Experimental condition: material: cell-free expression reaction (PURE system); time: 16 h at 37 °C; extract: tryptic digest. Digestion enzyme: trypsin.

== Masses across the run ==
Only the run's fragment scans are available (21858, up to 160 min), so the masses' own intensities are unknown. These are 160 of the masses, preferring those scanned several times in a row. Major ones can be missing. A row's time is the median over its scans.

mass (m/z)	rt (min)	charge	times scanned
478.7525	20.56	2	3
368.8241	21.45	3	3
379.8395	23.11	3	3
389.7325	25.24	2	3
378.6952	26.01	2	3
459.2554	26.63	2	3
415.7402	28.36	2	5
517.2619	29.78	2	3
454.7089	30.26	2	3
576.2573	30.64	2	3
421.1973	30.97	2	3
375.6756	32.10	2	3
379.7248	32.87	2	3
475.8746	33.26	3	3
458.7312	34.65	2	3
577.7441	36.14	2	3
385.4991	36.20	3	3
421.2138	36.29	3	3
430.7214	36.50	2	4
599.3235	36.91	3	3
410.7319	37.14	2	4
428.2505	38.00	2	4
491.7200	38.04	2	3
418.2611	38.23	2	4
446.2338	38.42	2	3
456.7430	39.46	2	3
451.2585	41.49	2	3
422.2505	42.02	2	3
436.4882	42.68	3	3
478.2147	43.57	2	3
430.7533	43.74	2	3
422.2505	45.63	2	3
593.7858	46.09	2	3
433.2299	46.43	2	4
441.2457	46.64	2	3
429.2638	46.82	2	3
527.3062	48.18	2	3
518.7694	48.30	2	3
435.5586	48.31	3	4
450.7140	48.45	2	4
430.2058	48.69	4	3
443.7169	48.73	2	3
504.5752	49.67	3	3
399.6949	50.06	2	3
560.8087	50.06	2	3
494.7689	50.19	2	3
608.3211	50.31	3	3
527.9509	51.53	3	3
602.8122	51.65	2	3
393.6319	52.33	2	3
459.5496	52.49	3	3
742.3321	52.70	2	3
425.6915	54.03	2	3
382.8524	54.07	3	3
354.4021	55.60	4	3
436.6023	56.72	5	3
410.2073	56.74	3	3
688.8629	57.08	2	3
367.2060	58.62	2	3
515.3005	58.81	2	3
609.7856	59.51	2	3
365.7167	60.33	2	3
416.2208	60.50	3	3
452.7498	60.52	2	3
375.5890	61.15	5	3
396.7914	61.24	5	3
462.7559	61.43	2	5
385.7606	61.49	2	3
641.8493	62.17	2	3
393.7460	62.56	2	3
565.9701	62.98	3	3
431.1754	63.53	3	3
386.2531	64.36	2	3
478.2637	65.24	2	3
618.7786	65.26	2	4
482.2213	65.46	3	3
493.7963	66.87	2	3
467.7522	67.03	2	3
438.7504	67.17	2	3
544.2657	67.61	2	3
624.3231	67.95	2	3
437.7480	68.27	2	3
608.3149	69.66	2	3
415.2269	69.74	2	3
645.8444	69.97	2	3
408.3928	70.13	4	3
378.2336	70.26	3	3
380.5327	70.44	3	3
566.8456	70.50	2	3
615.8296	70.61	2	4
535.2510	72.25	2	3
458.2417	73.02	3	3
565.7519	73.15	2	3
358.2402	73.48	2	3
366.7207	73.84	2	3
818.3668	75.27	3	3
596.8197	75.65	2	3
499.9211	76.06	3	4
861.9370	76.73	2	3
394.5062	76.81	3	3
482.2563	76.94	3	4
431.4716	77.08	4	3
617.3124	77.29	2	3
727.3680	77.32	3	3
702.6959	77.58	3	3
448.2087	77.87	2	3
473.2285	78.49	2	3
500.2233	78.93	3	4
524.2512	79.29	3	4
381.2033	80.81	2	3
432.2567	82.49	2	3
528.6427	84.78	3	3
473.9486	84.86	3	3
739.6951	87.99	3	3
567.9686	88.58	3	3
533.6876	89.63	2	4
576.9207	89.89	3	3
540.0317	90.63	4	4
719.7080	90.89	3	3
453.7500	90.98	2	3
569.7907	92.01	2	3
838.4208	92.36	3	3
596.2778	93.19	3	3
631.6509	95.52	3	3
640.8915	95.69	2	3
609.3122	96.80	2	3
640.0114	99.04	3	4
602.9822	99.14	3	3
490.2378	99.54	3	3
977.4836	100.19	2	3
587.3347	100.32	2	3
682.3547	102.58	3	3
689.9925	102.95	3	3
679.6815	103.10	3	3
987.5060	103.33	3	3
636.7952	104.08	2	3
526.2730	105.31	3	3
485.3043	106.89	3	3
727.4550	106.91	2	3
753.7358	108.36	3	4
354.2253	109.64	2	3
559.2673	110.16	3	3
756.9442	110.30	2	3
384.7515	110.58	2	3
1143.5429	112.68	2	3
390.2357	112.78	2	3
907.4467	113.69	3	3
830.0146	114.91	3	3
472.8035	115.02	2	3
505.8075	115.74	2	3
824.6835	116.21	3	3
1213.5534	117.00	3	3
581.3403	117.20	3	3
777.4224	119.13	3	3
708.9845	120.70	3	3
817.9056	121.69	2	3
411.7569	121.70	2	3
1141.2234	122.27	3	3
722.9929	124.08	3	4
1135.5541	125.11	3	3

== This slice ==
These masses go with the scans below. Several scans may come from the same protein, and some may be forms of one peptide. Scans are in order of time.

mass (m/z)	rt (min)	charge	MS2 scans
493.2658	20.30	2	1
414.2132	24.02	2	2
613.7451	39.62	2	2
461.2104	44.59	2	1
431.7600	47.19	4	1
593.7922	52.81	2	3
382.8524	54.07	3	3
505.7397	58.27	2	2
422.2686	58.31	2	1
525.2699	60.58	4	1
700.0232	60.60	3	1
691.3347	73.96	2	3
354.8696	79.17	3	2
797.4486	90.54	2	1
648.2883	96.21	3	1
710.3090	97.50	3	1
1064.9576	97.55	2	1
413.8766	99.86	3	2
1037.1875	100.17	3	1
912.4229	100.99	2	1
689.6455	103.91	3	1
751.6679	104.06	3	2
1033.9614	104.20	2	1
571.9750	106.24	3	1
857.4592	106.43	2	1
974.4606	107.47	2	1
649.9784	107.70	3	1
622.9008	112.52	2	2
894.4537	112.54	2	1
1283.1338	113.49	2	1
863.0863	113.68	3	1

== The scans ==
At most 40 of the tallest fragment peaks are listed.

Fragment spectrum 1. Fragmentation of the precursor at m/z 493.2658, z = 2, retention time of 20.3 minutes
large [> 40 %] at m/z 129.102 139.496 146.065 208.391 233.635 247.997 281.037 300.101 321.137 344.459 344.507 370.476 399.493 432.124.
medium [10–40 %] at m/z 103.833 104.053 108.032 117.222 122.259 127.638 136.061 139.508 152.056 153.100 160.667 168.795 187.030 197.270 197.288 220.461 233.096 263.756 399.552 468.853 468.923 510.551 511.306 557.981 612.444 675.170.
Possible sequences:
1) METIAKHR [60%]
Protein: Large ribosomal subunit protein uL22 (rplV, P61177, Escherichia coli), if the peptide is right
Identified fragments: 511.306 -> y_4 | 233.096 -> a_2 | 104.053 -> immonium M

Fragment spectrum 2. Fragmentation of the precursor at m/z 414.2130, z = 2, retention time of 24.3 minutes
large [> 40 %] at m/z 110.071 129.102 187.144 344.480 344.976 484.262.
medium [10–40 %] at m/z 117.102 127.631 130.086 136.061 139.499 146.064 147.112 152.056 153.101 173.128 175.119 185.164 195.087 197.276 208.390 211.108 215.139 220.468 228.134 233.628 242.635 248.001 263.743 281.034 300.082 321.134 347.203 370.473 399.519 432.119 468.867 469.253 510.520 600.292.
Possible sequences:
1) HGNMLGAK [90%]
Protein: Alanine--tRNA ligase (alaS, P00957, Escherichia coli)
Identified fragments: 147.112 -> y_1 +K | 195.087 -> b_2 +HG | 129.102 -> y_1-H2O | 130.086 -> y_1-NH3 | 110.071 -> immonium H

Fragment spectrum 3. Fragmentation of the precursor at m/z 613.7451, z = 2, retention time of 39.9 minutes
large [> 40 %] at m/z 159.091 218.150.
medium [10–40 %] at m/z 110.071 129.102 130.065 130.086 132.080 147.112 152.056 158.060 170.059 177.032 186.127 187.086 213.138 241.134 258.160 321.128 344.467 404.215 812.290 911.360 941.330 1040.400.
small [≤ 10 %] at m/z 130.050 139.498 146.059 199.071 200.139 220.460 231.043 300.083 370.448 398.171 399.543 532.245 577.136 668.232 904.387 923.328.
Possible sequences:
1) WVEC[Glutathione]ADAK [90%]
Protein: Peptide chain release factor 3 (prfC, P0A7I6, Escherichia coli)
Identified fragments: 147.112 -> y_1 +K | 218.150 -> y_2 +A | 404.215 -> y_4 +AD | 812.290 -> y_5 +C[Glutathione] | 941.330 -> y_6 +E | 1040.400 -> y_7 +V | 129.102 -> y_1-H2O | 130.086 -> y_1-NH3 | 200.139 -> y_2-H2O | 923.328 -> y_6-H2O | 258.160 -> a_2 | 159.091 -> immonium W

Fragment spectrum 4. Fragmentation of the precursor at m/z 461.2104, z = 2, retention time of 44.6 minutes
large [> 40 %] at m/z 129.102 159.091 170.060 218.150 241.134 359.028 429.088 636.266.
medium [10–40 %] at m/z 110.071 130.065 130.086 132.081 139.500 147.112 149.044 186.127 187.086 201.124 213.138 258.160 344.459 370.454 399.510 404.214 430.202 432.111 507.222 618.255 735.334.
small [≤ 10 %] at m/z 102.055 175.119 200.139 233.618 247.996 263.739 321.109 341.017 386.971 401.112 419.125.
Against scan 3, the neutral mass is about 305.07 Da lighter. Recurring here: scan 3's y_1, y_2 and y_4. Moved by the same mass: scan 3's y_5 to 507.222, y_6 to 636.266, y_7 to 735.334.
Possible sequences:
1) WVECADAK [99%]
Protein: Peptide chain release factor 3 (prfC, P0A7I6, Escherichia coli)
Identified fragments: 147.112 -> y_1 +K | 218.150 -> y_2 +A | 404.214 -> y_4 +AD | 507.222 -> y_5 +C | 636.266 -> y_6 +E | 735.334 -> y_7 +V | 129.102 -> y_1-H2O | 130.086 -> y_1-NH3 | 200.139 -> y_2-H2O | 201.124 -> y_2-NH3 | 618.255 -> y_6-H2O | 258.160 -> a_2 | 419.125 -> internal-ECAD | 102.055 -> immonium E | 159.091 -> immonium W

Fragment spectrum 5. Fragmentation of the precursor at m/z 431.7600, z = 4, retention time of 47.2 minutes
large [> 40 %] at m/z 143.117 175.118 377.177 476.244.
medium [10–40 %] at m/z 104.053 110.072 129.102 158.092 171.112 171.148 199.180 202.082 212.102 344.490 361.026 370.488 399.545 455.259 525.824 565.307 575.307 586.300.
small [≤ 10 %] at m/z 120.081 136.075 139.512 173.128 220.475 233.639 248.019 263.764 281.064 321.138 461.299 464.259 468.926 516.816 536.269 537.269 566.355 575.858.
Possible sequences:
1) ILKRTSHITVVVSDR [90%]
Protein: Large ribosomal subunit protein uL22 (rplV, P61177, Escherichia coli)
Identified fragments: 175.118 -> y_1 +R | 377.177 -> y_3 +SD | 476.244 -> y_4 +V | 575.307 -> y_5 +V | 525.824 -> b_9^2 | 158.092 -> y_1-NH3 | 516.816 -> b_9-H2O^2 | 566.355 -> b_10-H2O^2 | 199.180 -> a_2 | 110.072 -> immonium H

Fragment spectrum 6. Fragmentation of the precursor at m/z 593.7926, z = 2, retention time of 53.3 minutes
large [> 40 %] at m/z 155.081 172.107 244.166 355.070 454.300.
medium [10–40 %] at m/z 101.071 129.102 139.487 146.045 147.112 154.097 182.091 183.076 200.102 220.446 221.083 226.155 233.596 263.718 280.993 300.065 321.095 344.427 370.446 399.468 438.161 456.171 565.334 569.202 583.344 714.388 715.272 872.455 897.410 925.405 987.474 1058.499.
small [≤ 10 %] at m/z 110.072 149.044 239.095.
Possible sequences:
1) QADGTMEPLPK [99%]
Protein: Alanine--tRNA ligase (alaS, P00957, Escherichia coli)
Identified fragments: 147.112 -> y_1 +K | 244.166 -> y_2 +P | 454.300 -> y_4 +PL | 583.344 -> y_5 +E | 714.388 -> y_6 +M | 872.455 -> y_8 +GT | 987.474 -> y_9 +D | 1058.499 -> y_10 +A | 200.102 -> b_2 +QA | 129.102 -> y_1-H2O | 226.155 -> y_2-H2O | 565.334 -> y_5-H2O | 182.091 -> b_2-H2O | 183.076 -> b_2-NH3 | 456.171 -> b_5-NH3 | 715.272 -> b_7-H2O | 925.405 -> b_9-H2O | 101.071 -> a_1 | 172.107 -> a_2

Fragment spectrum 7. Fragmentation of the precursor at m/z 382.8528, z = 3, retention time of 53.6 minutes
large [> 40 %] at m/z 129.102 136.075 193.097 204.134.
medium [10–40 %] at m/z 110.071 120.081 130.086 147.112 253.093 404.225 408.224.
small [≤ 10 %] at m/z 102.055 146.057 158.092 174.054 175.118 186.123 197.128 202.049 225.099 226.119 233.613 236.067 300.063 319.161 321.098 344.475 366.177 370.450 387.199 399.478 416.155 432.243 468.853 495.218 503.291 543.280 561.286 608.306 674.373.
Possible sequences:
1) GYDHLELN[Deamidated]GK [99%]
Protein: Alanine--tRNA ligase (alaS, P00957, Escherichia coli)
Identified fragments: 147.112 -> y_1 +K | 204.134 -> y_2 +G | 319.161 -> y_3 +N[Deamidated] | 432.243 -> y_4 +L | 561.286 -> y_5 +E | 674.373 -> y_6 +L | 129.102 -> y_1-H2O | 130.086 -> y_1-NH3 | 186.123 -> y_2-H2O | 543.280 -> y_5-H2O | 193.097 -> a_2 | 225.099 -> internal-DH-CO | 253.093 -> internal-DH | 366.177 -> internal-DHL | 416.155 -> internal-YDH | 495.218 -> internal-DHLE | 102.055 -> immonium E | 110.071 -> immonium H | 136.075 -> immonium Y

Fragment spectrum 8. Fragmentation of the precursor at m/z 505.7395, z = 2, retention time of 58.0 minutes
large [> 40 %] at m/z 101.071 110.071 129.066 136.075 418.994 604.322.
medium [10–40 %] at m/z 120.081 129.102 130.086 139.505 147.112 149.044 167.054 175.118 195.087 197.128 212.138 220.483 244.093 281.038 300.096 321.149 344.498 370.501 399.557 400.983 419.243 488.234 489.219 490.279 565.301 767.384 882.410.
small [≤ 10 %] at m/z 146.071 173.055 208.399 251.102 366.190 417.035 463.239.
Possible sequences:
1) GADYNAMIR [99%]
Protein: Alanine--tRNA ligase (alaS, P00957, Escherichia coli)
Identified fragments: 175.118 -> y_1 +R | 419.243 -> y_3 +MI | 490.279 -> y_4 +A | 604.322 -> y_5 +N | 767.384 -> y_6 +Y | 882.410 -> y_7 +D | 129.066 -> b_2 +GA | 244.093 -> b_3 +D | 101.071 -> a_2 | 136.075 -> immonium Y

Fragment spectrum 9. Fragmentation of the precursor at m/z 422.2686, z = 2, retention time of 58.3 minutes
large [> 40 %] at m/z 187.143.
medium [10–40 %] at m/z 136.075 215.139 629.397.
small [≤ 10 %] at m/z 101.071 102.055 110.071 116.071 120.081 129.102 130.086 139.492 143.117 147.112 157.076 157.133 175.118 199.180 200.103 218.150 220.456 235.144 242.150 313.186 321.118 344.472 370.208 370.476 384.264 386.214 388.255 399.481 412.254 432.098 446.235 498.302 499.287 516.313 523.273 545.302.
Possible sequences:
1) TLIQAVAK [99%]
Protein: Alanine--tRNA ligase (alaS, P00957, Escherichia coli)
Identified fragments: 147.112 -> y_1 +K | 218.150 -> y_2 +A | 388.255 -> y_4 +AV | 516.313 -> y_5 +Q | 629.397 -> y_6 +I | 215.139 -> b_2 +TL | 129.102 -> y_1-H2O | 130.086 -> y_1-NH3 | 499.287 -> y_5-NH3 | 187.143 -> a_2 | 200.103 -> internal-QA | 242.150 -> internal-IQ | 313.186 -> internal-IQA | 370.208 -> internal-QAVA | 412.254 -> internal-IQAV | 101.071 -> immonium Q

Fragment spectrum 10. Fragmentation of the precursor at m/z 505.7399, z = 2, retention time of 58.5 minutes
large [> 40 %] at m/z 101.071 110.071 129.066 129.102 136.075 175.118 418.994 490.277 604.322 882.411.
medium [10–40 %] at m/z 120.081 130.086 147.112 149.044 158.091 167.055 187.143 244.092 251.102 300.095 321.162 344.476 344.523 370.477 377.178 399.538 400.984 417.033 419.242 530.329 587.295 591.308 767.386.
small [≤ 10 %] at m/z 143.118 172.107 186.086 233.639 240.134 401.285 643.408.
The same precursor as scan 8. Recurring here: scan 8's b_2, b_3, y_1, y_3, y_4, y_5, y_6 and y_7.
Possible sequences:
1) GADYNAMIR [99%]
Protein: Alanine--tRNA ligase (alaS, P00957, Escherichia coli)
Identified fragments: 175.118 -> y_1 +R | 419.242 -> y_3 +MI | 490.277 -> y_4 +A | 604.322 -> y_5 +N | 767.386 -> y_6 +Y | 882.411 -> y_7 +D | 129.066 -> b_2 +GA | 244.092 -> b_3 +D | 158.091 -> y_1-NH3 | 587.295 -> y_5-NH3 | 101.071 -> a_2 | 186.086 -> internal-NA | 136.075 -> immonium Y

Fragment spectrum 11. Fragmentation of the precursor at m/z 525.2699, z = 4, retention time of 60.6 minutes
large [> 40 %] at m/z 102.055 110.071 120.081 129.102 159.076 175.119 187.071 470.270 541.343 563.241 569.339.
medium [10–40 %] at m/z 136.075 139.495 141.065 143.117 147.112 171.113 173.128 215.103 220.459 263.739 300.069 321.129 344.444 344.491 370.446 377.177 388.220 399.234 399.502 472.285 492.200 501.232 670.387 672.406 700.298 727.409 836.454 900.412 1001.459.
Possible sequences:
1) RIEAVTGEGAITTVHADSDR [99%]
Protein: a variant or close relative of Alanine--tRNA ligase (alaS, P00957, Escherichia coli)
Identified fragments: 175.119 -> y_1 +R | 377.177 -> y_3 +SD | 492.200 -> y_4 +D | 563.241 -> y_5 +A | 700.298 -> y_6 +H | 900.412 -> y_8 +TV | 1001.459 -> y_9 +T | 501.232 -> y_9^2 | 399.234 -> b_3 +RIE | 470.270 -> b_4 +A | 569.339 -> b_5 +V | 670.387 -> b_6 +T | 727.409 -> b_7 +G | 541.343 -> a_5 | 141.065 -> internal-TG-H2O | 143.117 -> internal-AV-CO | 159.076 -> internal-TG | 171.113 -> internal-AV | 187.071 -> internal-GE | 102.055 -> immonium E | 110.071 -> immonium H

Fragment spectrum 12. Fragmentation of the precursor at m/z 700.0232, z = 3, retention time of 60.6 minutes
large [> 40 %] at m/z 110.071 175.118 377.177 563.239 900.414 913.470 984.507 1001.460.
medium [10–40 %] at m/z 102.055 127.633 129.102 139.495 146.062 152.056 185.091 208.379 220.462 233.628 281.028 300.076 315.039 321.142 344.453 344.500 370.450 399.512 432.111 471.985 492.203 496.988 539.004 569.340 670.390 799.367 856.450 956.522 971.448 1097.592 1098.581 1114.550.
Same neutral mass as scan 11, at another charge and at about the same time. The peaks in common include scan 11's b_5, b_6, y_1, y_3, y_4, y_5, y_8 and y_9.
Possible sequences:
1) RIEAVTGEGAITTVHADSDR [99%]
Protein: a variant or close relative of Alanine--tRNA ligase (alaS, P00957, Escherichia coli)
Identified fragments: 175.118 -> y_1 +R | 377.177 -> y_3 +SD | 492.203 -> y_4 +D | 563.239 -> y_5 +A | 799.367 -> y_7 +VH | 900.414 -> y_8 +T | 1001.460 -> y_9 +T | 1114.550 -> y_10 +I | 569.340 -> b_5 | 670.390 -> b_6 +T | 856.450 -> b_8 +GE | 913.470 -> b_9 +G | 984.507 -> b_10 +A | 1097.592 -> b_11 +I | 102.055 -> immonium E | 110.071 -> immonium H

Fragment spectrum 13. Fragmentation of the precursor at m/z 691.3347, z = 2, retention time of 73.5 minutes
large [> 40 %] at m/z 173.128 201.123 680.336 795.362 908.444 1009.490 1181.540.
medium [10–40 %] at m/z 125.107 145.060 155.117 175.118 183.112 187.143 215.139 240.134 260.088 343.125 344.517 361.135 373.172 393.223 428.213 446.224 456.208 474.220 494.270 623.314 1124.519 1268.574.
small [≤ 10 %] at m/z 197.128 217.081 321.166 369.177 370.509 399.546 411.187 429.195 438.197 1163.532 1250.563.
Possible sequences:
1) LSGDTLDGETAFR [99%]
Protein: Alanine--tRNA ligase (alaS, P00957, Escherichia coli)
Identified fragments: 175.118 -> y_1 +R | 393.223 -> y_3 +AF | 494.270 -> y_4 +T | 623.314 -> y_5 +E | 680.336 -> y_6 +G | 795.362 -> y_7 +D | 908.444 -> y_8 +L | 1009.490 -> y_9 +T | 1124.519 -> y_10 +D | 1181.540 -> y_11 +G | 1268.574 -> y_12 +S | 201.123 -> b_2 +LS | 373.172 -> b_4 +GD | 474.220 -> b_5 +T | 1163.532 -> y_11-H2O | 1250.563 -> y_12-H2O | 183.112 -> b_2-H2O | 240.134 -> b_3-H2O | 456.208 -> b_5-H2O | 173.128 -> a_2 | 446.224 -> a_5 | 145.060 -> internal-SG | 187.143 -> internal-TL-CO | 197.128 -> internal-TL-H2O | 215.139 -> internal-TL | 217.081 -> internal-DT | 260.088 -> internal-SGD | 361.135 -> internal-SGDT

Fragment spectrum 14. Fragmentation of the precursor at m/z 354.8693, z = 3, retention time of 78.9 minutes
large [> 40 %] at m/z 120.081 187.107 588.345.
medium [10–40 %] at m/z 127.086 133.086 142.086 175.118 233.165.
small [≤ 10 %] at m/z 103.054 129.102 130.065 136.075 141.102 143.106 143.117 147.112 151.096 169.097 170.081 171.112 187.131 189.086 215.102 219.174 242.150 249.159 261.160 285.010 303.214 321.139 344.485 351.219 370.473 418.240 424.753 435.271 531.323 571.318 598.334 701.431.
Possible sequences:
1) DVFLGLDKR [99%]
Protein: Alanine--tRNA ligase (alaS, P00957, Escherichia coli)
Identified fragments: 175.118 -> y_1 +R | 303.214 -> y_2 +K | 418.240 -> y_3 +D | 531.323 -> y_4 +L | 588.345 -> y_5 +G | 701.431 -> y_6 +L | 351.219 -> y_6^2 | 424.753 -> y_7^2 +F | 215.102 -> b_2 +DV | 571.318 -> y_5-NH3 | 187.107 -> a_2 | 143.117 -> internal-LG-CO | 171.112 -> internal-LG | 233.165 -> internal-FL-CO | 261.160 -> internal-FL | 120.081 -> immonium F

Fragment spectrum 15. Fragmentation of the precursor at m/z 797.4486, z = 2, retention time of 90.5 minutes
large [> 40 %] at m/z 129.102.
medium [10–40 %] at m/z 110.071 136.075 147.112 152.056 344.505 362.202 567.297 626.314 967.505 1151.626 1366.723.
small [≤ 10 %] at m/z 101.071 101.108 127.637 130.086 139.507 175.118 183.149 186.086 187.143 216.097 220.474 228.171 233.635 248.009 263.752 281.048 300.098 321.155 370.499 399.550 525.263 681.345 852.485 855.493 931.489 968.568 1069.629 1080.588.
Possible sequences:
1) KVSQALDILTYTNK [99%]
Protein: Large ribosomal subunit protein uL22 (rplV, P61177, Escherichia coli)
Identified fragments: 147.112 -> y_1 +K | 362.202 -> y_3 +TN | 525.263 -> y_4 +Y | 626.314 -> y_5 +T | 852.485 -> y_7 +IL | 967.505 -> y_8 +D | 1080.588 -> y_9 +L | 1151.626 -> y_10 +A | 1366.723 -> y_12 +SQ | 228.171 -> b_2 +KV | 855.493 -> b_8 | 968.568 -> b_9 +L | 1069.629 -> b_10 +T | 129.102 -> y_1-H2O | 130.086 -> y_1-NH3 | 101.108 -> a_1 | 101.071 -> immonium Q | 136.075 -> immonium Y

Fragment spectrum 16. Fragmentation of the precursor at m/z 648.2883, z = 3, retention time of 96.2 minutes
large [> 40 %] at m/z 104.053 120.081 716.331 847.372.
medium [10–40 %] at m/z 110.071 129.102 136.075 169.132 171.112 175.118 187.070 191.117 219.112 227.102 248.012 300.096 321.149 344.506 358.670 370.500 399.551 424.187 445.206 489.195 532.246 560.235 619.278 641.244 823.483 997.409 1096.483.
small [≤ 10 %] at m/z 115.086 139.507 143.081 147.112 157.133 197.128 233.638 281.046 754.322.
Possible sequences:
1) SC[Cysteinyl]AFLIADGVMPSNENR [85%]
Protein: Alanine--tRNA ligase (alaS, P00957, Escherichia coli)
Identified fragments: 175.118 -> y_1 +R | 532.246 -> y_4 +NEN | 619.278 -> y_5 +S | 716.331 -> y_6 +P | 358.670 -> y_6^2 | 847.372 -> y_7 +M | 424.187 -> y_7^2 | 641.244 -> b_5 | 754.322 -> b_6 +I | 997.409 -> b_9 +ADG | 1096.483 -> b_10 +V | 187.070 -> internal-AD | 191.117 -> internal-AF-CO | 219.112 -> internal-AF | 104.053 -> immonium M | 120.081 -> immonium F

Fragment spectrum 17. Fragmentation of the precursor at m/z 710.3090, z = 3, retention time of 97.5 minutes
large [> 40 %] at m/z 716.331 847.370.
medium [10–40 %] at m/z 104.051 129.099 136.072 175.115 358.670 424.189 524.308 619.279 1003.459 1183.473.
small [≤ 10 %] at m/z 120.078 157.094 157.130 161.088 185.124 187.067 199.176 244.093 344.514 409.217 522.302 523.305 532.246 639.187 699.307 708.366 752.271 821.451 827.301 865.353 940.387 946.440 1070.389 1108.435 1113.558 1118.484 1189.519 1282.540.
Against scan 16, this peptide measures about 186.06 Da heavier. Shared peaks include that scan's y_4, y_5, y_6, y_6^2, y_7 and y_7^2. Shifted by that mass: that scan's b_5 to 827.301, b_6 to 940.387, b_9 to 1183.473, b_10 to 1282.540.
Possible sequences:
1) SC[Glutathione]AFLIADGVMPSNENR [85%]
Protein: Alanine--tRNA ligase (alaS, P00957, Escherichia coli)
Identified fragments: 532.246 -> y_4 | 619.279 -> y_5 +S | 716.331 -> y_6 +P | 358.670 -> y_6^2 | 847.370 -> y_7 +M | 424.189 -> y_7^2 | 946.440 -> y_8 +V | 1003.459 -> y_9 +G | 1118.484 -> y_10 +D | 1189.519 -> y_11 +A | 827.301 -> b_5 | 940.387 -> b_6 +I | 1183.473 -> b_9 +ADG | 1282.540 -> b_10 +V | 699.307 -> y_6-NH3 | 1108.435 -> b_8-H2O | 244.093 -> internal-NE | 104.051 -> immonium M | 120.078 -> immonium F

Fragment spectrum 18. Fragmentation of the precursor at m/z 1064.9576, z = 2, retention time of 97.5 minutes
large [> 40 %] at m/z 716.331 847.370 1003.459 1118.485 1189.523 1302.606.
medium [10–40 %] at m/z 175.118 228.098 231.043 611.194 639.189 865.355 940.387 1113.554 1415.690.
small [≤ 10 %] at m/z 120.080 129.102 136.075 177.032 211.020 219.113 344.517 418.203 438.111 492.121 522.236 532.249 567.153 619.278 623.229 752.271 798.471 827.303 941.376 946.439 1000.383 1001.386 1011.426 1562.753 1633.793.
The same neutral mass as scan 17, at another charge and at about the same time. Shared peaks include that scan's y_4, y_5, y_6, y_7, y_8, y_9, y_10 and y_11.
Possible sequences:
1) SC[Glutathione]AFLIADGVMPSNENR [90%]
Protein: Alanine--tRNA ligase (alaS, P00957, Escherichia coli)
Identified fragments: 175.118 -> y_1 +R | 418.203 -> y_3 +EN | 532.249 -> y_4 +N | 619.278 -> y_5 +S | 716.331 -> y_6 +P | 847.370 -> y_7 +M | 946.439 -> y_8 +V | 1003.459 -> y_9 +G | 1118.485 -> y_10 +D | 1189.523 -> y_11 +A | 1302.606 -> y_12 +I | 1415.690 -> y_13 +L | 1562.753 -> y_14 +F | 1633.793 -> y_15 +A | 567.153 -> b_3 +SC[Glutathione]A | 827.303 -> b_5 +FL | 940.387 -> b_6 +I | 1011.426 -> b_7 +A | 219.113 -> internal-AF | 120.080 -> immonium F

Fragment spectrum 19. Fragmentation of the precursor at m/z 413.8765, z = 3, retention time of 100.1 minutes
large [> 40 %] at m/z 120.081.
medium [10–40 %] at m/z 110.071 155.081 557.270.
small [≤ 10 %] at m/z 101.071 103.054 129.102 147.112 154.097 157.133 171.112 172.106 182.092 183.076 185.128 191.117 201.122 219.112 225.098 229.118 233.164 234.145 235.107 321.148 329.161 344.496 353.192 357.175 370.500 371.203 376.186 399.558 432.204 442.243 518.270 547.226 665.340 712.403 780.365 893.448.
Possible sequences:
1) QAFLDFFHSK [99%]
Protein: Alanine--tRNA ligase (alaS, P00957, Escherichia coli)
Identified fragments: 147.112 -> y_1 +K | 234.145 -> y_2 +S | 371.203 -> y_3 +H | 518.270 -> y_4 +F | 665.340 -> y_5 +F | 780.365 -> y_6 +D | 893.448 -> y_7 +L | 129.102 -> y_1-H2O | 353.192 -> y_3-H2O | 182.092 -> b_2-H2O | 183.076 -> b_2-NH3 | 329.161 -> b_3-H2O | 442.243 -> b_4-H2O | 557.270 -> b_5-H2O | 101.071 -> a_1 | 172.106 -> a_2 | 191.117 -> internal-AF-CO | 201.122 -> internal-LD-CO | 219.112 -> internal-AF | 225.098 -> internal-HS | 229.118 -> internal-LD | 376.186 -> internal-FLD | 432.204 -> internal-FFH | 547.226 -> internal-DFFH | 110.071 -> immonium H | 120.081 -> immonium F

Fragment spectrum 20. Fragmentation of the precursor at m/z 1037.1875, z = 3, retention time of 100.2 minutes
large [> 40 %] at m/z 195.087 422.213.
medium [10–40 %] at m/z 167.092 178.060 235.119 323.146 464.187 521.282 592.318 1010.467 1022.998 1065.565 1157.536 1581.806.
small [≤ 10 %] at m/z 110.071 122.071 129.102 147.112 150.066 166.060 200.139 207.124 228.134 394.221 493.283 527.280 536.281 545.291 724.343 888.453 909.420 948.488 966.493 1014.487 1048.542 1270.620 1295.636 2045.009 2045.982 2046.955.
Possible sequences:
1) GHQVVASSSLVPHNDPTLLFTNAGMNQFK [99%]
Protein: Alanine--tRNA ligase (alaS, P00957, Escherichia coli)
Identified fragments: 147.112 -> y_1 +K | 536.281 -> y_4 +NQF | 724.343 -> y_6 +GM | 909.420 -> y_8 +NA | 1010.467 -> y_9 +T | 1157.536 -> y_10 +F | 1270.620 -> y_11 +L | 1581.806 -> y_14 +PTL | 1022.998 -> y_18^2 | 195.087 -> b_2 +GH | 323.146 -> b_3 +Q | 422.213 -> b_4 +V | 521.282 -> b_5 +V | 592.318 -> b_6 +A | 966.493 -> b_10 | 1065.565 -> b_11 +V | 129.102 -> y_1-H2O | 1014.487 -> y_18-NH3^2 | 948.488 -> b_10-H2O | 1048.542 -> b_11-NH3 | 167.092 -> a_2 | 394.221 -> a_4 | 493.283 -> a_5 | 200.139 -> internal-QV-CO | 207.124 -> internal-PH-CO | 228.134 -> internal-QV | 235.119 -> internal-PH | 464.187 -> internal-PHND | 110.071 -> immonium H

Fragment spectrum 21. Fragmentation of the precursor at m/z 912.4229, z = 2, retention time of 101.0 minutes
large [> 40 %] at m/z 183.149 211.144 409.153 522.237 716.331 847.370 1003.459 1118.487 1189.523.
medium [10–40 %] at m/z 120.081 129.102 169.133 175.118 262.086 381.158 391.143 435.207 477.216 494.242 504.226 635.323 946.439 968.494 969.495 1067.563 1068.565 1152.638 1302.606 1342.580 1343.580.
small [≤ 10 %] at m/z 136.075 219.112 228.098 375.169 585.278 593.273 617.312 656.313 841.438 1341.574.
Compared with scan 16, the neutral mass is about 119.01 Da lighter. Recurring here: scan 16's y_1, y_6 and y_7. Moved by the same mass: that scan's b_5 to 522.237, b_6 to 635.323.
Possible sequences:
1) SCAFLIADGVMPSNENR [99%]
Protein: Alanine--tRNA ligase (alaS, P00957, Escherichia coli)
Identified fragments: 175.118 -> y_1 +R | 716.331 -> y_6 | 847.370 -> y_7 +M | 946.439 -> y_8 +V | 1003.459 -> y_9 +G | 1118.487 -> y_10 +D | 1189.523 -> y_11 +A | 1302.606 -> y_12 +I | 262.086 -> b_3 +SCA | 409.153 -> b_4 +F | 522.237 -> b_5 +L | 635.323 -> b_6 +I | 391.143 -> b_4-H2O | 504.226 -> b_5-H2O | 617.312 -> b_6-H2O | 381.158 -> a_4 | 494.242 -> a_5 | 219.112 -> internal-AF | 435.207 -> internal-CAFL | 120.081 -> immonium F

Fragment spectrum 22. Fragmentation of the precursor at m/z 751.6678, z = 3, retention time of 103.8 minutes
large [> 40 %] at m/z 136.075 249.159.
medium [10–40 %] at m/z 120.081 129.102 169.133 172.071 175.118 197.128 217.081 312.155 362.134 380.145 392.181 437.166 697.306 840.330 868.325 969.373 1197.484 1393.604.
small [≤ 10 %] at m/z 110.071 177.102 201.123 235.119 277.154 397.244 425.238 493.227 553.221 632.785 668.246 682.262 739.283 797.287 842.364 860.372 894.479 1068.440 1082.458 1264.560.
Possible sequences:
1) LYDTYGFPVDLTADVC[Glutathione]R [90%]
Protein: Alanine--tRNA ligase (alaS, P00957, Escherichia coli)
Identified fragments: 175.118 -> y_1 +R | 682.262 -> y_3 +VC[Glutathione] | 797.287 -> y_4 +D | 868.325 -> y_5 +A | 969.373 -> y_6 +T | 1082.458 -> y_7 +L | 1197.484 -> y_8 +D | 1393.604 -> y_10 +PV | 697.306 -> y_10^2 | 277.154 -> b_2 +LY | 392.181 -> b_3 +D | 493.227 -> b_4 +T | 860.372 -> b_7 +YGF | 842.364 -> b_7-H2O | 249.159 -> a_2 | 169.133 -> internal-PV-CO | 197.128 -> internal-PV | 217.081 -> internal-DT | 312.155 -> internal-PVD | 362.134 -> internal-YDT-H2O | 380.145 -> internal-YDT | 425.238 -> internal-PVDL | 437.166 -> internal-DTYG | 120.081 -> immonium F | 136.075 -> immonium Y

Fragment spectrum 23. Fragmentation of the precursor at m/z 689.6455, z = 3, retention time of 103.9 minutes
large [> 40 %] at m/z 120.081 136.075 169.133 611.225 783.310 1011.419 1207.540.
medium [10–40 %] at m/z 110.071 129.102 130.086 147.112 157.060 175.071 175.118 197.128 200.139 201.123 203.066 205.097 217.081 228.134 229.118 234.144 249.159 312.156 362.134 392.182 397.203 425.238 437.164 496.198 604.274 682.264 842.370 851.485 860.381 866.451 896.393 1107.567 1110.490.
Compared with scan 22, this peptide measures about 186.07 Da lighter. Recurring here: that scan's b_3, b_7 and y_1. Moved by the same mass: scan 22's y_3 to 496.198, y_4 to 611.225, y_5 to 682.264, y_6 to 783.310, y_7 to 896.393.
Possible sequences:
1) LYDTYGFPVDLTADVC[Cysteinyl]R [85%]
Protein: Alanine--tRNA ligase (alaS, P00957, Escherichia coli)
Identified fragments: 175.118 -> y_1 +R | 496.198 -> y_3 +VC[Cysteinyl] | 611.225 -> y_4 +D | 682.264 -> y_5 +A | 783.310 -> y_6 +T | 896.393 -> y_7 +L | 1011.419 -> y_8 +D | 1110.490 -> y_9 +V | 1207.540 -> y_10 +P | 604.274 -> y_10^2 | 392.182 -> b_3 +LYD | 860.381 -> b_7 | 842.370 -> b_7-H2O | 249.159 -> a_2 | 169.133 -> internal-PV-CO | 197.128 -> internal-PV | 201.123 -> internal-DL-CO | 205.097 -> internal-GF | 217.081 -> internal-DT | 229.118 -> internal-DL | 312.156 -> internal-PVD | 425.238 -> internal-PVDL | 437.164 -> internal-DTYG | 120.081 -> immonium F | 136.075 -> immonium Y

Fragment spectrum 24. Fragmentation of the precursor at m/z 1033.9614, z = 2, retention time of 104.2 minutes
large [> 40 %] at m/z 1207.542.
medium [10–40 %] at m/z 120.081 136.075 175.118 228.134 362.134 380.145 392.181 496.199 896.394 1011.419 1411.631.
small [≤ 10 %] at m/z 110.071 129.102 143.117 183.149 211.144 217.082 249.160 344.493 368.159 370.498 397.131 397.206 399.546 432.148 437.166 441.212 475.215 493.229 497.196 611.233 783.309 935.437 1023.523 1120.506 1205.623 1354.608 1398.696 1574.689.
The same neutral mass as scan 23, in a different charge state and at about the same time. Shared peaks include scan 23's b_3, y_1, y_3, y_6, y_7, y_8 and y_10.
Possible sequences:
1) LYDTYGFPVDLTADVC[Cysteinyl]R [90%]
Protein: Alanine--tRNA ligase (alaS, P00957, Escherichia coli)
Identified fragments: 175.118 -> y_1 +R | 397.131 -> y_2 +C[Cysteinyl] | 496.199 -> y_3 +V | 783.309 -> y_6 +TAD | 896.394 -> y_7 +L | 1011.419 -> y_8 +D | 1207.542 -> y_10 +PV | 1354.608 -> y_11 +F | 1411.631 -> y_12 +G | 1574.689 -> y_13 +Y | 392.181 -> b_3 +LYD | 493.229 -> b_4 +T | 475.215 -> b_4-H2O | 249.160 -> a_2 | 217.082 -> internal-DT | 362.134 -> internal-YDT-H2O | 368.159 -> internal-YGF | 380.145 -> internal-YDT | 437.166 -> internal-DTYG | 120.081 -> immonium F | 136.075 -> immonium Y

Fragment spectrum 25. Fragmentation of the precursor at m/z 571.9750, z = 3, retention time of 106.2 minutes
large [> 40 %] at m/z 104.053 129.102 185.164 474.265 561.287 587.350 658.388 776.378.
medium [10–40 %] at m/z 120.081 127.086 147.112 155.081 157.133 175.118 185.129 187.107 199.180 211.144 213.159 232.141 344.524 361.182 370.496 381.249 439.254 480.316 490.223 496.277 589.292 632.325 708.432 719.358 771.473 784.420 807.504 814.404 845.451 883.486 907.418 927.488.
Possible sequences:
1) LVGPLIDVMGSAGEDLK [99%]
Protein: Alanine--tRNA ligase (alaS, P00957, Escherichia coli)
Identified fragments: 147.112 -> y_1 +K | 561.287 -> y_5 | 632.325 -> y_6 +A | 719.358 -> y_7 +S | 776.378 -> y_8 +G | 907.418 -> y_9 +M | 213.159 -> b_2 +LV | 480.316 -> b_5 +GPL | 708.432 -> b_7 +ID | 807.504 -> b_8 +V | 129.102 -> y_1-H2O | 185.164 -> a_2 | 381.249 -> internal-GPLI | 439.254 -> internal-PLID | 104.053 -> immonium M

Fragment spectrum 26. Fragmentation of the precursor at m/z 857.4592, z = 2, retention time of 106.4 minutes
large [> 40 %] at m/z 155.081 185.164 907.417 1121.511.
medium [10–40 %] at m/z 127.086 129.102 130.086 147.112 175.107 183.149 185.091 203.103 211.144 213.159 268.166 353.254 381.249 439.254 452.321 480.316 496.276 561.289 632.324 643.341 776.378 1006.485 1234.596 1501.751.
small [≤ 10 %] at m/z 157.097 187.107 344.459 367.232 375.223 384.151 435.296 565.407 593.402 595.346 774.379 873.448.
The same neutral mass as scan 25, at another charge and at about the same time. The peaks in common include scan 25's b_2, b_5, y_1, y_5, y_6, y_8 and y_9.
Possible sequences:
1) LVGPLIDVMGSAGEDLK [99%]
Protein: Alanine--tRNA ligase (alaS, P00957, Escherichia coli)
Identified fragments: 147.112 -> y_1 +K | 375.223 -> y_3 +DL | 561.289 -> y_5 +GE | 632.324 -> y_6 +A | 776.378 -> y_8 +GS | 907.417 -> y_9 +M | 1006.485 -> y_10 +V | 1121.511 -> y_11 +D | 1234.596 -> y_12 +I | 1501.751 -> y_15 +GPL | 213.159 -> b_2 +LV | 367.232 -> b_4 +GP | 480.316 -> b_5 +L | 593.402 -> b_6 +I | 129.102 -> y_1-H2O | 130.086 -> y_1-NH3 | 185.164 -> a_2 | 452.321 -> a_5 | 565.407 -> a_6 | 127.086 -> internal-GP-CO | 155.081 -> internal-GP | 157.097 -> internal-VG | 183.149 -> internal-PL-CO | 211.144 -> internal-PL | 268.166 -> internal-GPL | 381.249 -> internal-GPLI | 439.254 -> internal-PLID

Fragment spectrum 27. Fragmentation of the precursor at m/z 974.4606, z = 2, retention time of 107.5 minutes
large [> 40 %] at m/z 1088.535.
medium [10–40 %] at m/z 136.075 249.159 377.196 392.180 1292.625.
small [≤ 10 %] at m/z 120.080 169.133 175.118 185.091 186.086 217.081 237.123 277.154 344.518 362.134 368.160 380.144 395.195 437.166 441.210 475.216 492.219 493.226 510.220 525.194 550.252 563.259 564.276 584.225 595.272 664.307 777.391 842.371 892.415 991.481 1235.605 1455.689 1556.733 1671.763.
Compared with scan 24, the neutral mass is about 119.00 Da lighter. Recurring here: scan 24's b_3, b_4 and y_1. Moved by the same mass: scan 24's y_3 to 377.196, y_6 to 664.307, y_7 to 777.391, y_8 to 892.415, y_10 to 1088.535.
Possible sequences:
1) LYDTYGFPVDLTADVCR [99%]
Protein: Alanine--tRNA ligase (alaS, P00957, Escherichia coli)
Identified fragments: 175.118 -> y_1 +R | 377.196 -> y_3 +VC | 492.219 -> y_4 +D | 563.259 -> y_5 +A | 664.307 -> y_6 +T | 777.391 -> y_7 +L | 892.415 -> y_8 +D | 991.481 -> y_9 +V | 1088.535 -> y_10 +P | 1235.605 -> y_11 +F | 1292.625 -> y_12 +G | 1455.689 -> y_13 +Y | 1556.733 -> y_14 +T | 1671.763 -> y_15 +D | 277.154 -> b_2 +LY | 392.180 -> b_3 +D | 493.226 -> b_4 +T | 475.216 -> b_4-H2O | 842.371 -> b_7-H2O | 249.159 -> a_2 | 217.081 -> internal-DT | 362.134 -> internal-YDT-H2O | 368.160 -> internal-YGF | 380.144 -> internal-YDT | 437.166 -> internal-DTYG | 120.080 -> immonium F | 136.075 -> immonium Y

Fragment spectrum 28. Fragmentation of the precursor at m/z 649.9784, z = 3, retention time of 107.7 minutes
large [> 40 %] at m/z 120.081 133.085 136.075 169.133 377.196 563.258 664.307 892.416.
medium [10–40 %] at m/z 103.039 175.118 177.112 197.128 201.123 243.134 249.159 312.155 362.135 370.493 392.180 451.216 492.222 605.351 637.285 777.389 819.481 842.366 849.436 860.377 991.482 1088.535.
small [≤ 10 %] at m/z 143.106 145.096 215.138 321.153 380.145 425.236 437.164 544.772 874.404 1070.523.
Same neutral mass as scan 27, in a different charge state and at about the same time. Shared peaks include scan 27's y_3, y_4, y_5, y_6, y_7, y_8, y_9 and y_10.
Possible sequences:
1) LYDTYGFPVDLTADVCR [99%]
Protein: Alanine--tRNA ligase (alaS, P00957, Escherichia coli)
Identified fragments: 175.118 -> y_1 +R | 377.196 -> y_3 +VC | 492.222 -> y_4 +D | 563.258 -> y_5 +A | 664.307 -> y_6 +T | 777.389 -> y_7 +L | 892.416 -> y_8 +D | 991.482 -> y_9 +V | 1088.535 -> y_10 +P | 544.772 -> y_10^2 | 392.180 -> b_3 +LYD | 860.377 -> b_7 | 874.404 -> y_8-H2O | 1070.523 -> y_10-H2O | 842.366 -> b_7-H2O | 249.159 -> a_2 | 169.133 -> internal-PV-CO | 197.128 -> internal-PV | 215.138 -> internal-LT | 312.155 -> internal-PVD | 362.135 -> internal-YDT-H2O | 380.145 -> internal-YDT | 425.236 -> internal-PVDL | 437.164 -> internal-DTYG | 120.081 -> immonium F | 136.075 -> immonium Y

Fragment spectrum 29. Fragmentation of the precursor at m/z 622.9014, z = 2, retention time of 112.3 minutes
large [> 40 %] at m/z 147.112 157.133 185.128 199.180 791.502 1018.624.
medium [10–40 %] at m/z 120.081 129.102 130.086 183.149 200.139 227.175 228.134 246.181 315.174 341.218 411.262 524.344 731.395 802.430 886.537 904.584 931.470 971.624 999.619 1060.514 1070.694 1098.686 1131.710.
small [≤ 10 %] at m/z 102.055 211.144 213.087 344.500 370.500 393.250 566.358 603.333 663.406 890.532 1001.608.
Possible sequences:
1) ILGGLTAFVLIK [65%]
2) IGLGLTAFVLIK [10%]
Identified fragments for the first candidate: 147.112 -> y_1 +K | 791.502 -> y_7 | 904.584 -> y_8 +L | 1018.624 -> y_10 +GG | 1131.710 -> y_11 +L | 566.358 -> y_11^2 | 227.175 -> b_2 +IL | 341.218 -> b_4 +GG | 1098.686 -> b_11 | 129.102 -> y_1-H2O | 130.086 -> y_1-NH3 | 1001.608 -> y_10-NH3 | 199.180 -> a_2 | 1070.694 -> a_11 | 228.134 -> internal-LGG | 120.081 -> immonium F
Probably mixed in: ALEEAGAEVEVK, 2+, precursor 622.82. Ions: 185.128 -> b_2 | 246.181 -> y_2 | 603.333 -> y_5 | 731.395 -> y_7 | 802.430 -> y_8 | 931.470 -> y_9 | 1060.514 -> y_10

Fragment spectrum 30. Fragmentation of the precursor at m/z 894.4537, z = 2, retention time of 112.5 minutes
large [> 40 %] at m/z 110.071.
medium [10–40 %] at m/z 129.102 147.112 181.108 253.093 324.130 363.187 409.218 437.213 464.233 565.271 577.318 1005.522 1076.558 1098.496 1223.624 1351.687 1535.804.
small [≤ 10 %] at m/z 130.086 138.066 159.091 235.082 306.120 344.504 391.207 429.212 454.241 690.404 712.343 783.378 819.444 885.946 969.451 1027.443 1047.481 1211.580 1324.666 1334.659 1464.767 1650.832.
Possible sequences:
1) HDAIQFAWELLTSEK [99%]
Protein: Alanine--tRNA ligase (alaS, P00957, Escherichia coli)
Identified fragments: 147.112 -> y_1 +K | 363.187 -> y_3 +SE | 464.233 -> y_4 +T | 577.318 -> y_5 +L | 690.404 -> y_6 +L | 819.444 -> y_7 +E | 1005.522 -> y_8 +W | 1076.558 -> y_9 +A | 1223.624 -> y_10 +F | 1351.687 -> y_11 +Q | 1464.767 -> y_12 +I | 1535.804 -> y_13 +A | 1650.832 -> y_14 +D | 253.093 -> b_2 +HD | 324.130 -> b_3 +A | 437.213 -> b_4 +I | 565.271 -> b_5 +Q | 712.343 -> b_6 +F | 783.378 -> b_7 +A | 969.451 -> b_8 +W | 1098.496 -> b_9 +E | 1211.580 -> b_10 +L | 1324.666 -> b_11 +L | 129.102 -> y_1-H2O | 130.086 -> y_1-NH3 | 1334.659 -> y_11-NH3 | 235.082 -> b_2-H2O | 306.120 -> b_3-H2O | 409.218 -> a_4 | 429.212 -> internal-WEL | 110.071 -> immonium H | 159.091 -> immonium W

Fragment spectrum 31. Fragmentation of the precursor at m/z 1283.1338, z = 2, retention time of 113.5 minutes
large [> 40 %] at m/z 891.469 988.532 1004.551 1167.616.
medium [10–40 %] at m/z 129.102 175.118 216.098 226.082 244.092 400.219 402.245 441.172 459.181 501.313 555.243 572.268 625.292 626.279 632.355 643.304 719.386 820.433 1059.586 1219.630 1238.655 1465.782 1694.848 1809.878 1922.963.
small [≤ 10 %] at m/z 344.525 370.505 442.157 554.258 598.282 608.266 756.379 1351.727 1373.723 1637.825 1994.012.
Possible sequences:
1) NESQLALDGGDNLAYIATSMVNLR [99%]
Protein: Peptide chain release factor 3 (prfC, P0A7I6, Escherichia coli)
Identified fragments: 175.118 -> y_1 +R | 402.245 -> y_3 +NL | 501.313 -> y_4 +V | 632.355 -> y_5 +M | 719.386 -> y_6 +S | 820.433 -> y_7 +T | 891.469 -> y_8 +A | 1004.551 -> y_9 +I | 1167.616 -> y_10 +Y | 1238.655 -> y_11 +A | 1351.727 -> y_12 +L | 1465.782 -> y_13 +N | 1637.825 -> y_15 +GD | 1694.848 -> y_16 +G | 1809.878 -> y_17 +D | 1922.963 -> y_18 +L | 1994.012 -> y_19 +A | 244.092 -> b_2 +NE | 459.181 -> b_4 +SQ | 572.268 -> b_5 +L | 643.304 -> b_6 +A | 756.379 -> b_7 +L | 226.082 -> b_2-H2O | 441.172 -> b_4-H2O | 442.157 -> b_4-NH3 | 554.258 -> b_5-H2O | 555.243 -> b_5-NH3 | 625.292 -> b_6-H2O | 626.279 -> b_6-NH3 | 216.098 -> a_2 | 400.219 -> internal-SQLA

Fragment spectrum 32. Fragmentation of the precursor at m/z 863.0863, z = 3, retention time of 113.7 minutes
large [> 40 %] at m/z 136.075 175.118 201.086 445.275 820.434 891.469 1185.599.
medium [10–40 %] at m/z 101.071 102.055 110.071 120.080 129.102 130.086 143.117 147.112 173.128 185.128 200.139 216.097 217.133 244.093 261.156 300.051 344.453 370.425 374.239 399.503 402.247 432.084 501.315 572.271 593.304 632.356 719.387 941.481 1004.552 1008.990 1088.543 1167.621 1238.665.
Compared with scan 31, this peptide measures about 21.98 Da heavier. Recurring here: that scan's y_4, y_5, y_6, y_7, y_8, y_9, y_10 and y_11.
Possible sequences:
1) NESQLALDGGDNLAYIATSMVNLR + a sodium ion in place of a proton (+21.982 Da) (site open) [90%]
Protein: Peptide chain release factor 3 (prfC, P0A7I6, Escherichia coli)
Identified fragments: 175.118 -> y_1 +R | 402.247 -> y_3 +NL | 501.315 -> y_4 +V | 632.356 -> y_5 +M | 719.387 -> y_6 +S | 820.434 -> y_7 +T | 891.469 -> y_8 +A | 1004.552 -> y_9 +I | 1167.621 -> y_10 +Y | 1238.665 -> y_11 +A | 244.093 -> b_2 +NE | 572.271 -> b_5 +SQL | 216.097 -> a_2 | 185.128 -> internal-LA | 101.071 -> immonium Q | 102.055 -> immonium E | 136.075 -> immonium Y

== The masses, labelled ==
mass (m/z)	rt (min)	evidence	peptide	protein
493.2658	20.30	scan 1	METIAKHR (uncertain)	rplV, if the peptide is right
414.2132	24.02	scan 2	HGNMLGAK	alaS
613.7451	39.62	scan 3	WVEC[Glutathione]ADAK	prfC
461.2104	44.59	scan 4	WVECADAK	prfC
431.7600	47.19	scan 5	ILKRTSHITVVVSDR	rplV
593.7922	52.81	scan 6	QADGTMEPLPK	alaS
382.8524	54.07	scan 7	GYDHLELN[Deamidated]GK	alaS
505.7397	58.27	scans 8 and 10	GADYNAMIR	alaS
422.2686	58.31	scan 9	TLIQAVAK	alaS
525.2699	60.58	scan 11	RIEAVTGEGAITTVHADSDR	a variant or close relative of alaS
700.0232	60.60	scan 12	RIEAVTGEGAITTVHADSDR	a variant or close relative of alaS
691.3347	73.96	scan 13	LSGDTLDGETAFR	alaS
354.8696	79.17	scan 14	DVFLGLDKR	alaS
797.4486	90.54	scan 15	KVSQALDILTYTNK	rplV
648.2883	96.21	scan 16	SC[Cysteinyl]AFLIADGVMPSNENR	alaS
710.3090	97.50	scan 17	SC[Glutathione]AFLIADGVMPSNENR	alaS
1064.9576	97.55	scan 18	SC[Glutathione]AFLIADGVMPSNENR	alaS
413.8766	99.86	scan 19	QAFLDFFHSK	alaS
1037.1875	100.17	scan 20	GHQVVASSSLVPHNDPTLLFTNAGMNQFK	alaS
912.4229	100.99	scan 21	SCAFLIADGVMPSNENR	alaS
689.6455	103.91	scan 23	LYDTYGFPVDLTADVC[Cysteinyl]R	alaS
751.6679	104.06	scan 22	LYDTYGFPVDLTADVC[Glutathione]R	alaS
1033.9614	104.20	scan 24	LYDTYGFPVDLTADVC[Cysteinyl]R	alaS
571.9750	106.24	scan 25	LVGPLIDVMGSAGEDLK	alaS
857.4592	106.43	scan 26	LVGPLIDVMGSAGEDLK	alaS
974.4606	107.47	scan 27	LYDTYGFPVDLTADVCR	alaS
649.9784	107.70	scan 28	LYDTYGFPVDLTADVCR	alaS
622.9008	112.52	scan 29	ILGGLTAFVLIK (uncertain)	-
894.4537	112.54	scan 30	HDAIQFAWELLTSEK	alaS
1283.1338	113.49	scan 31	NESQLALDGGDNLAYIATSMVNLR	prfC
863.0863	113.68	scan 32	NESQLALDGGDNLAYIATSMVNLR with a sodium ion in place of a proton (+21.982 Da) (unlocalised)	prfC

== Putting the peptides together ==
- Scans 2, 6, 7, 8, 9, 10, 11, 12, 13, 14, 16, 17, 18, 19, 20, 21, 22, 23, 24, 25, 26, 27, 28 and 30: 14 peptides of Alanine--tRNA ligase (alaS, P00957, Escherichia coli) or of its close relatives.
- Scans 3, 4, 31 and 32: 2 peptides of Peptide chain release factor 3 (prfC, P0A7I6, Escherichia coli). These scans cover residues 473-480 and 489-512 of its 529 residues.
- Scans 5 and 15: 2 peptides of Large ribosomal subunit protein uL22 (rplV, P61177, Escherichia coli). These scans cover residues 28-41 and 96-110 of its 110 residues. Scan 1 may belong here too.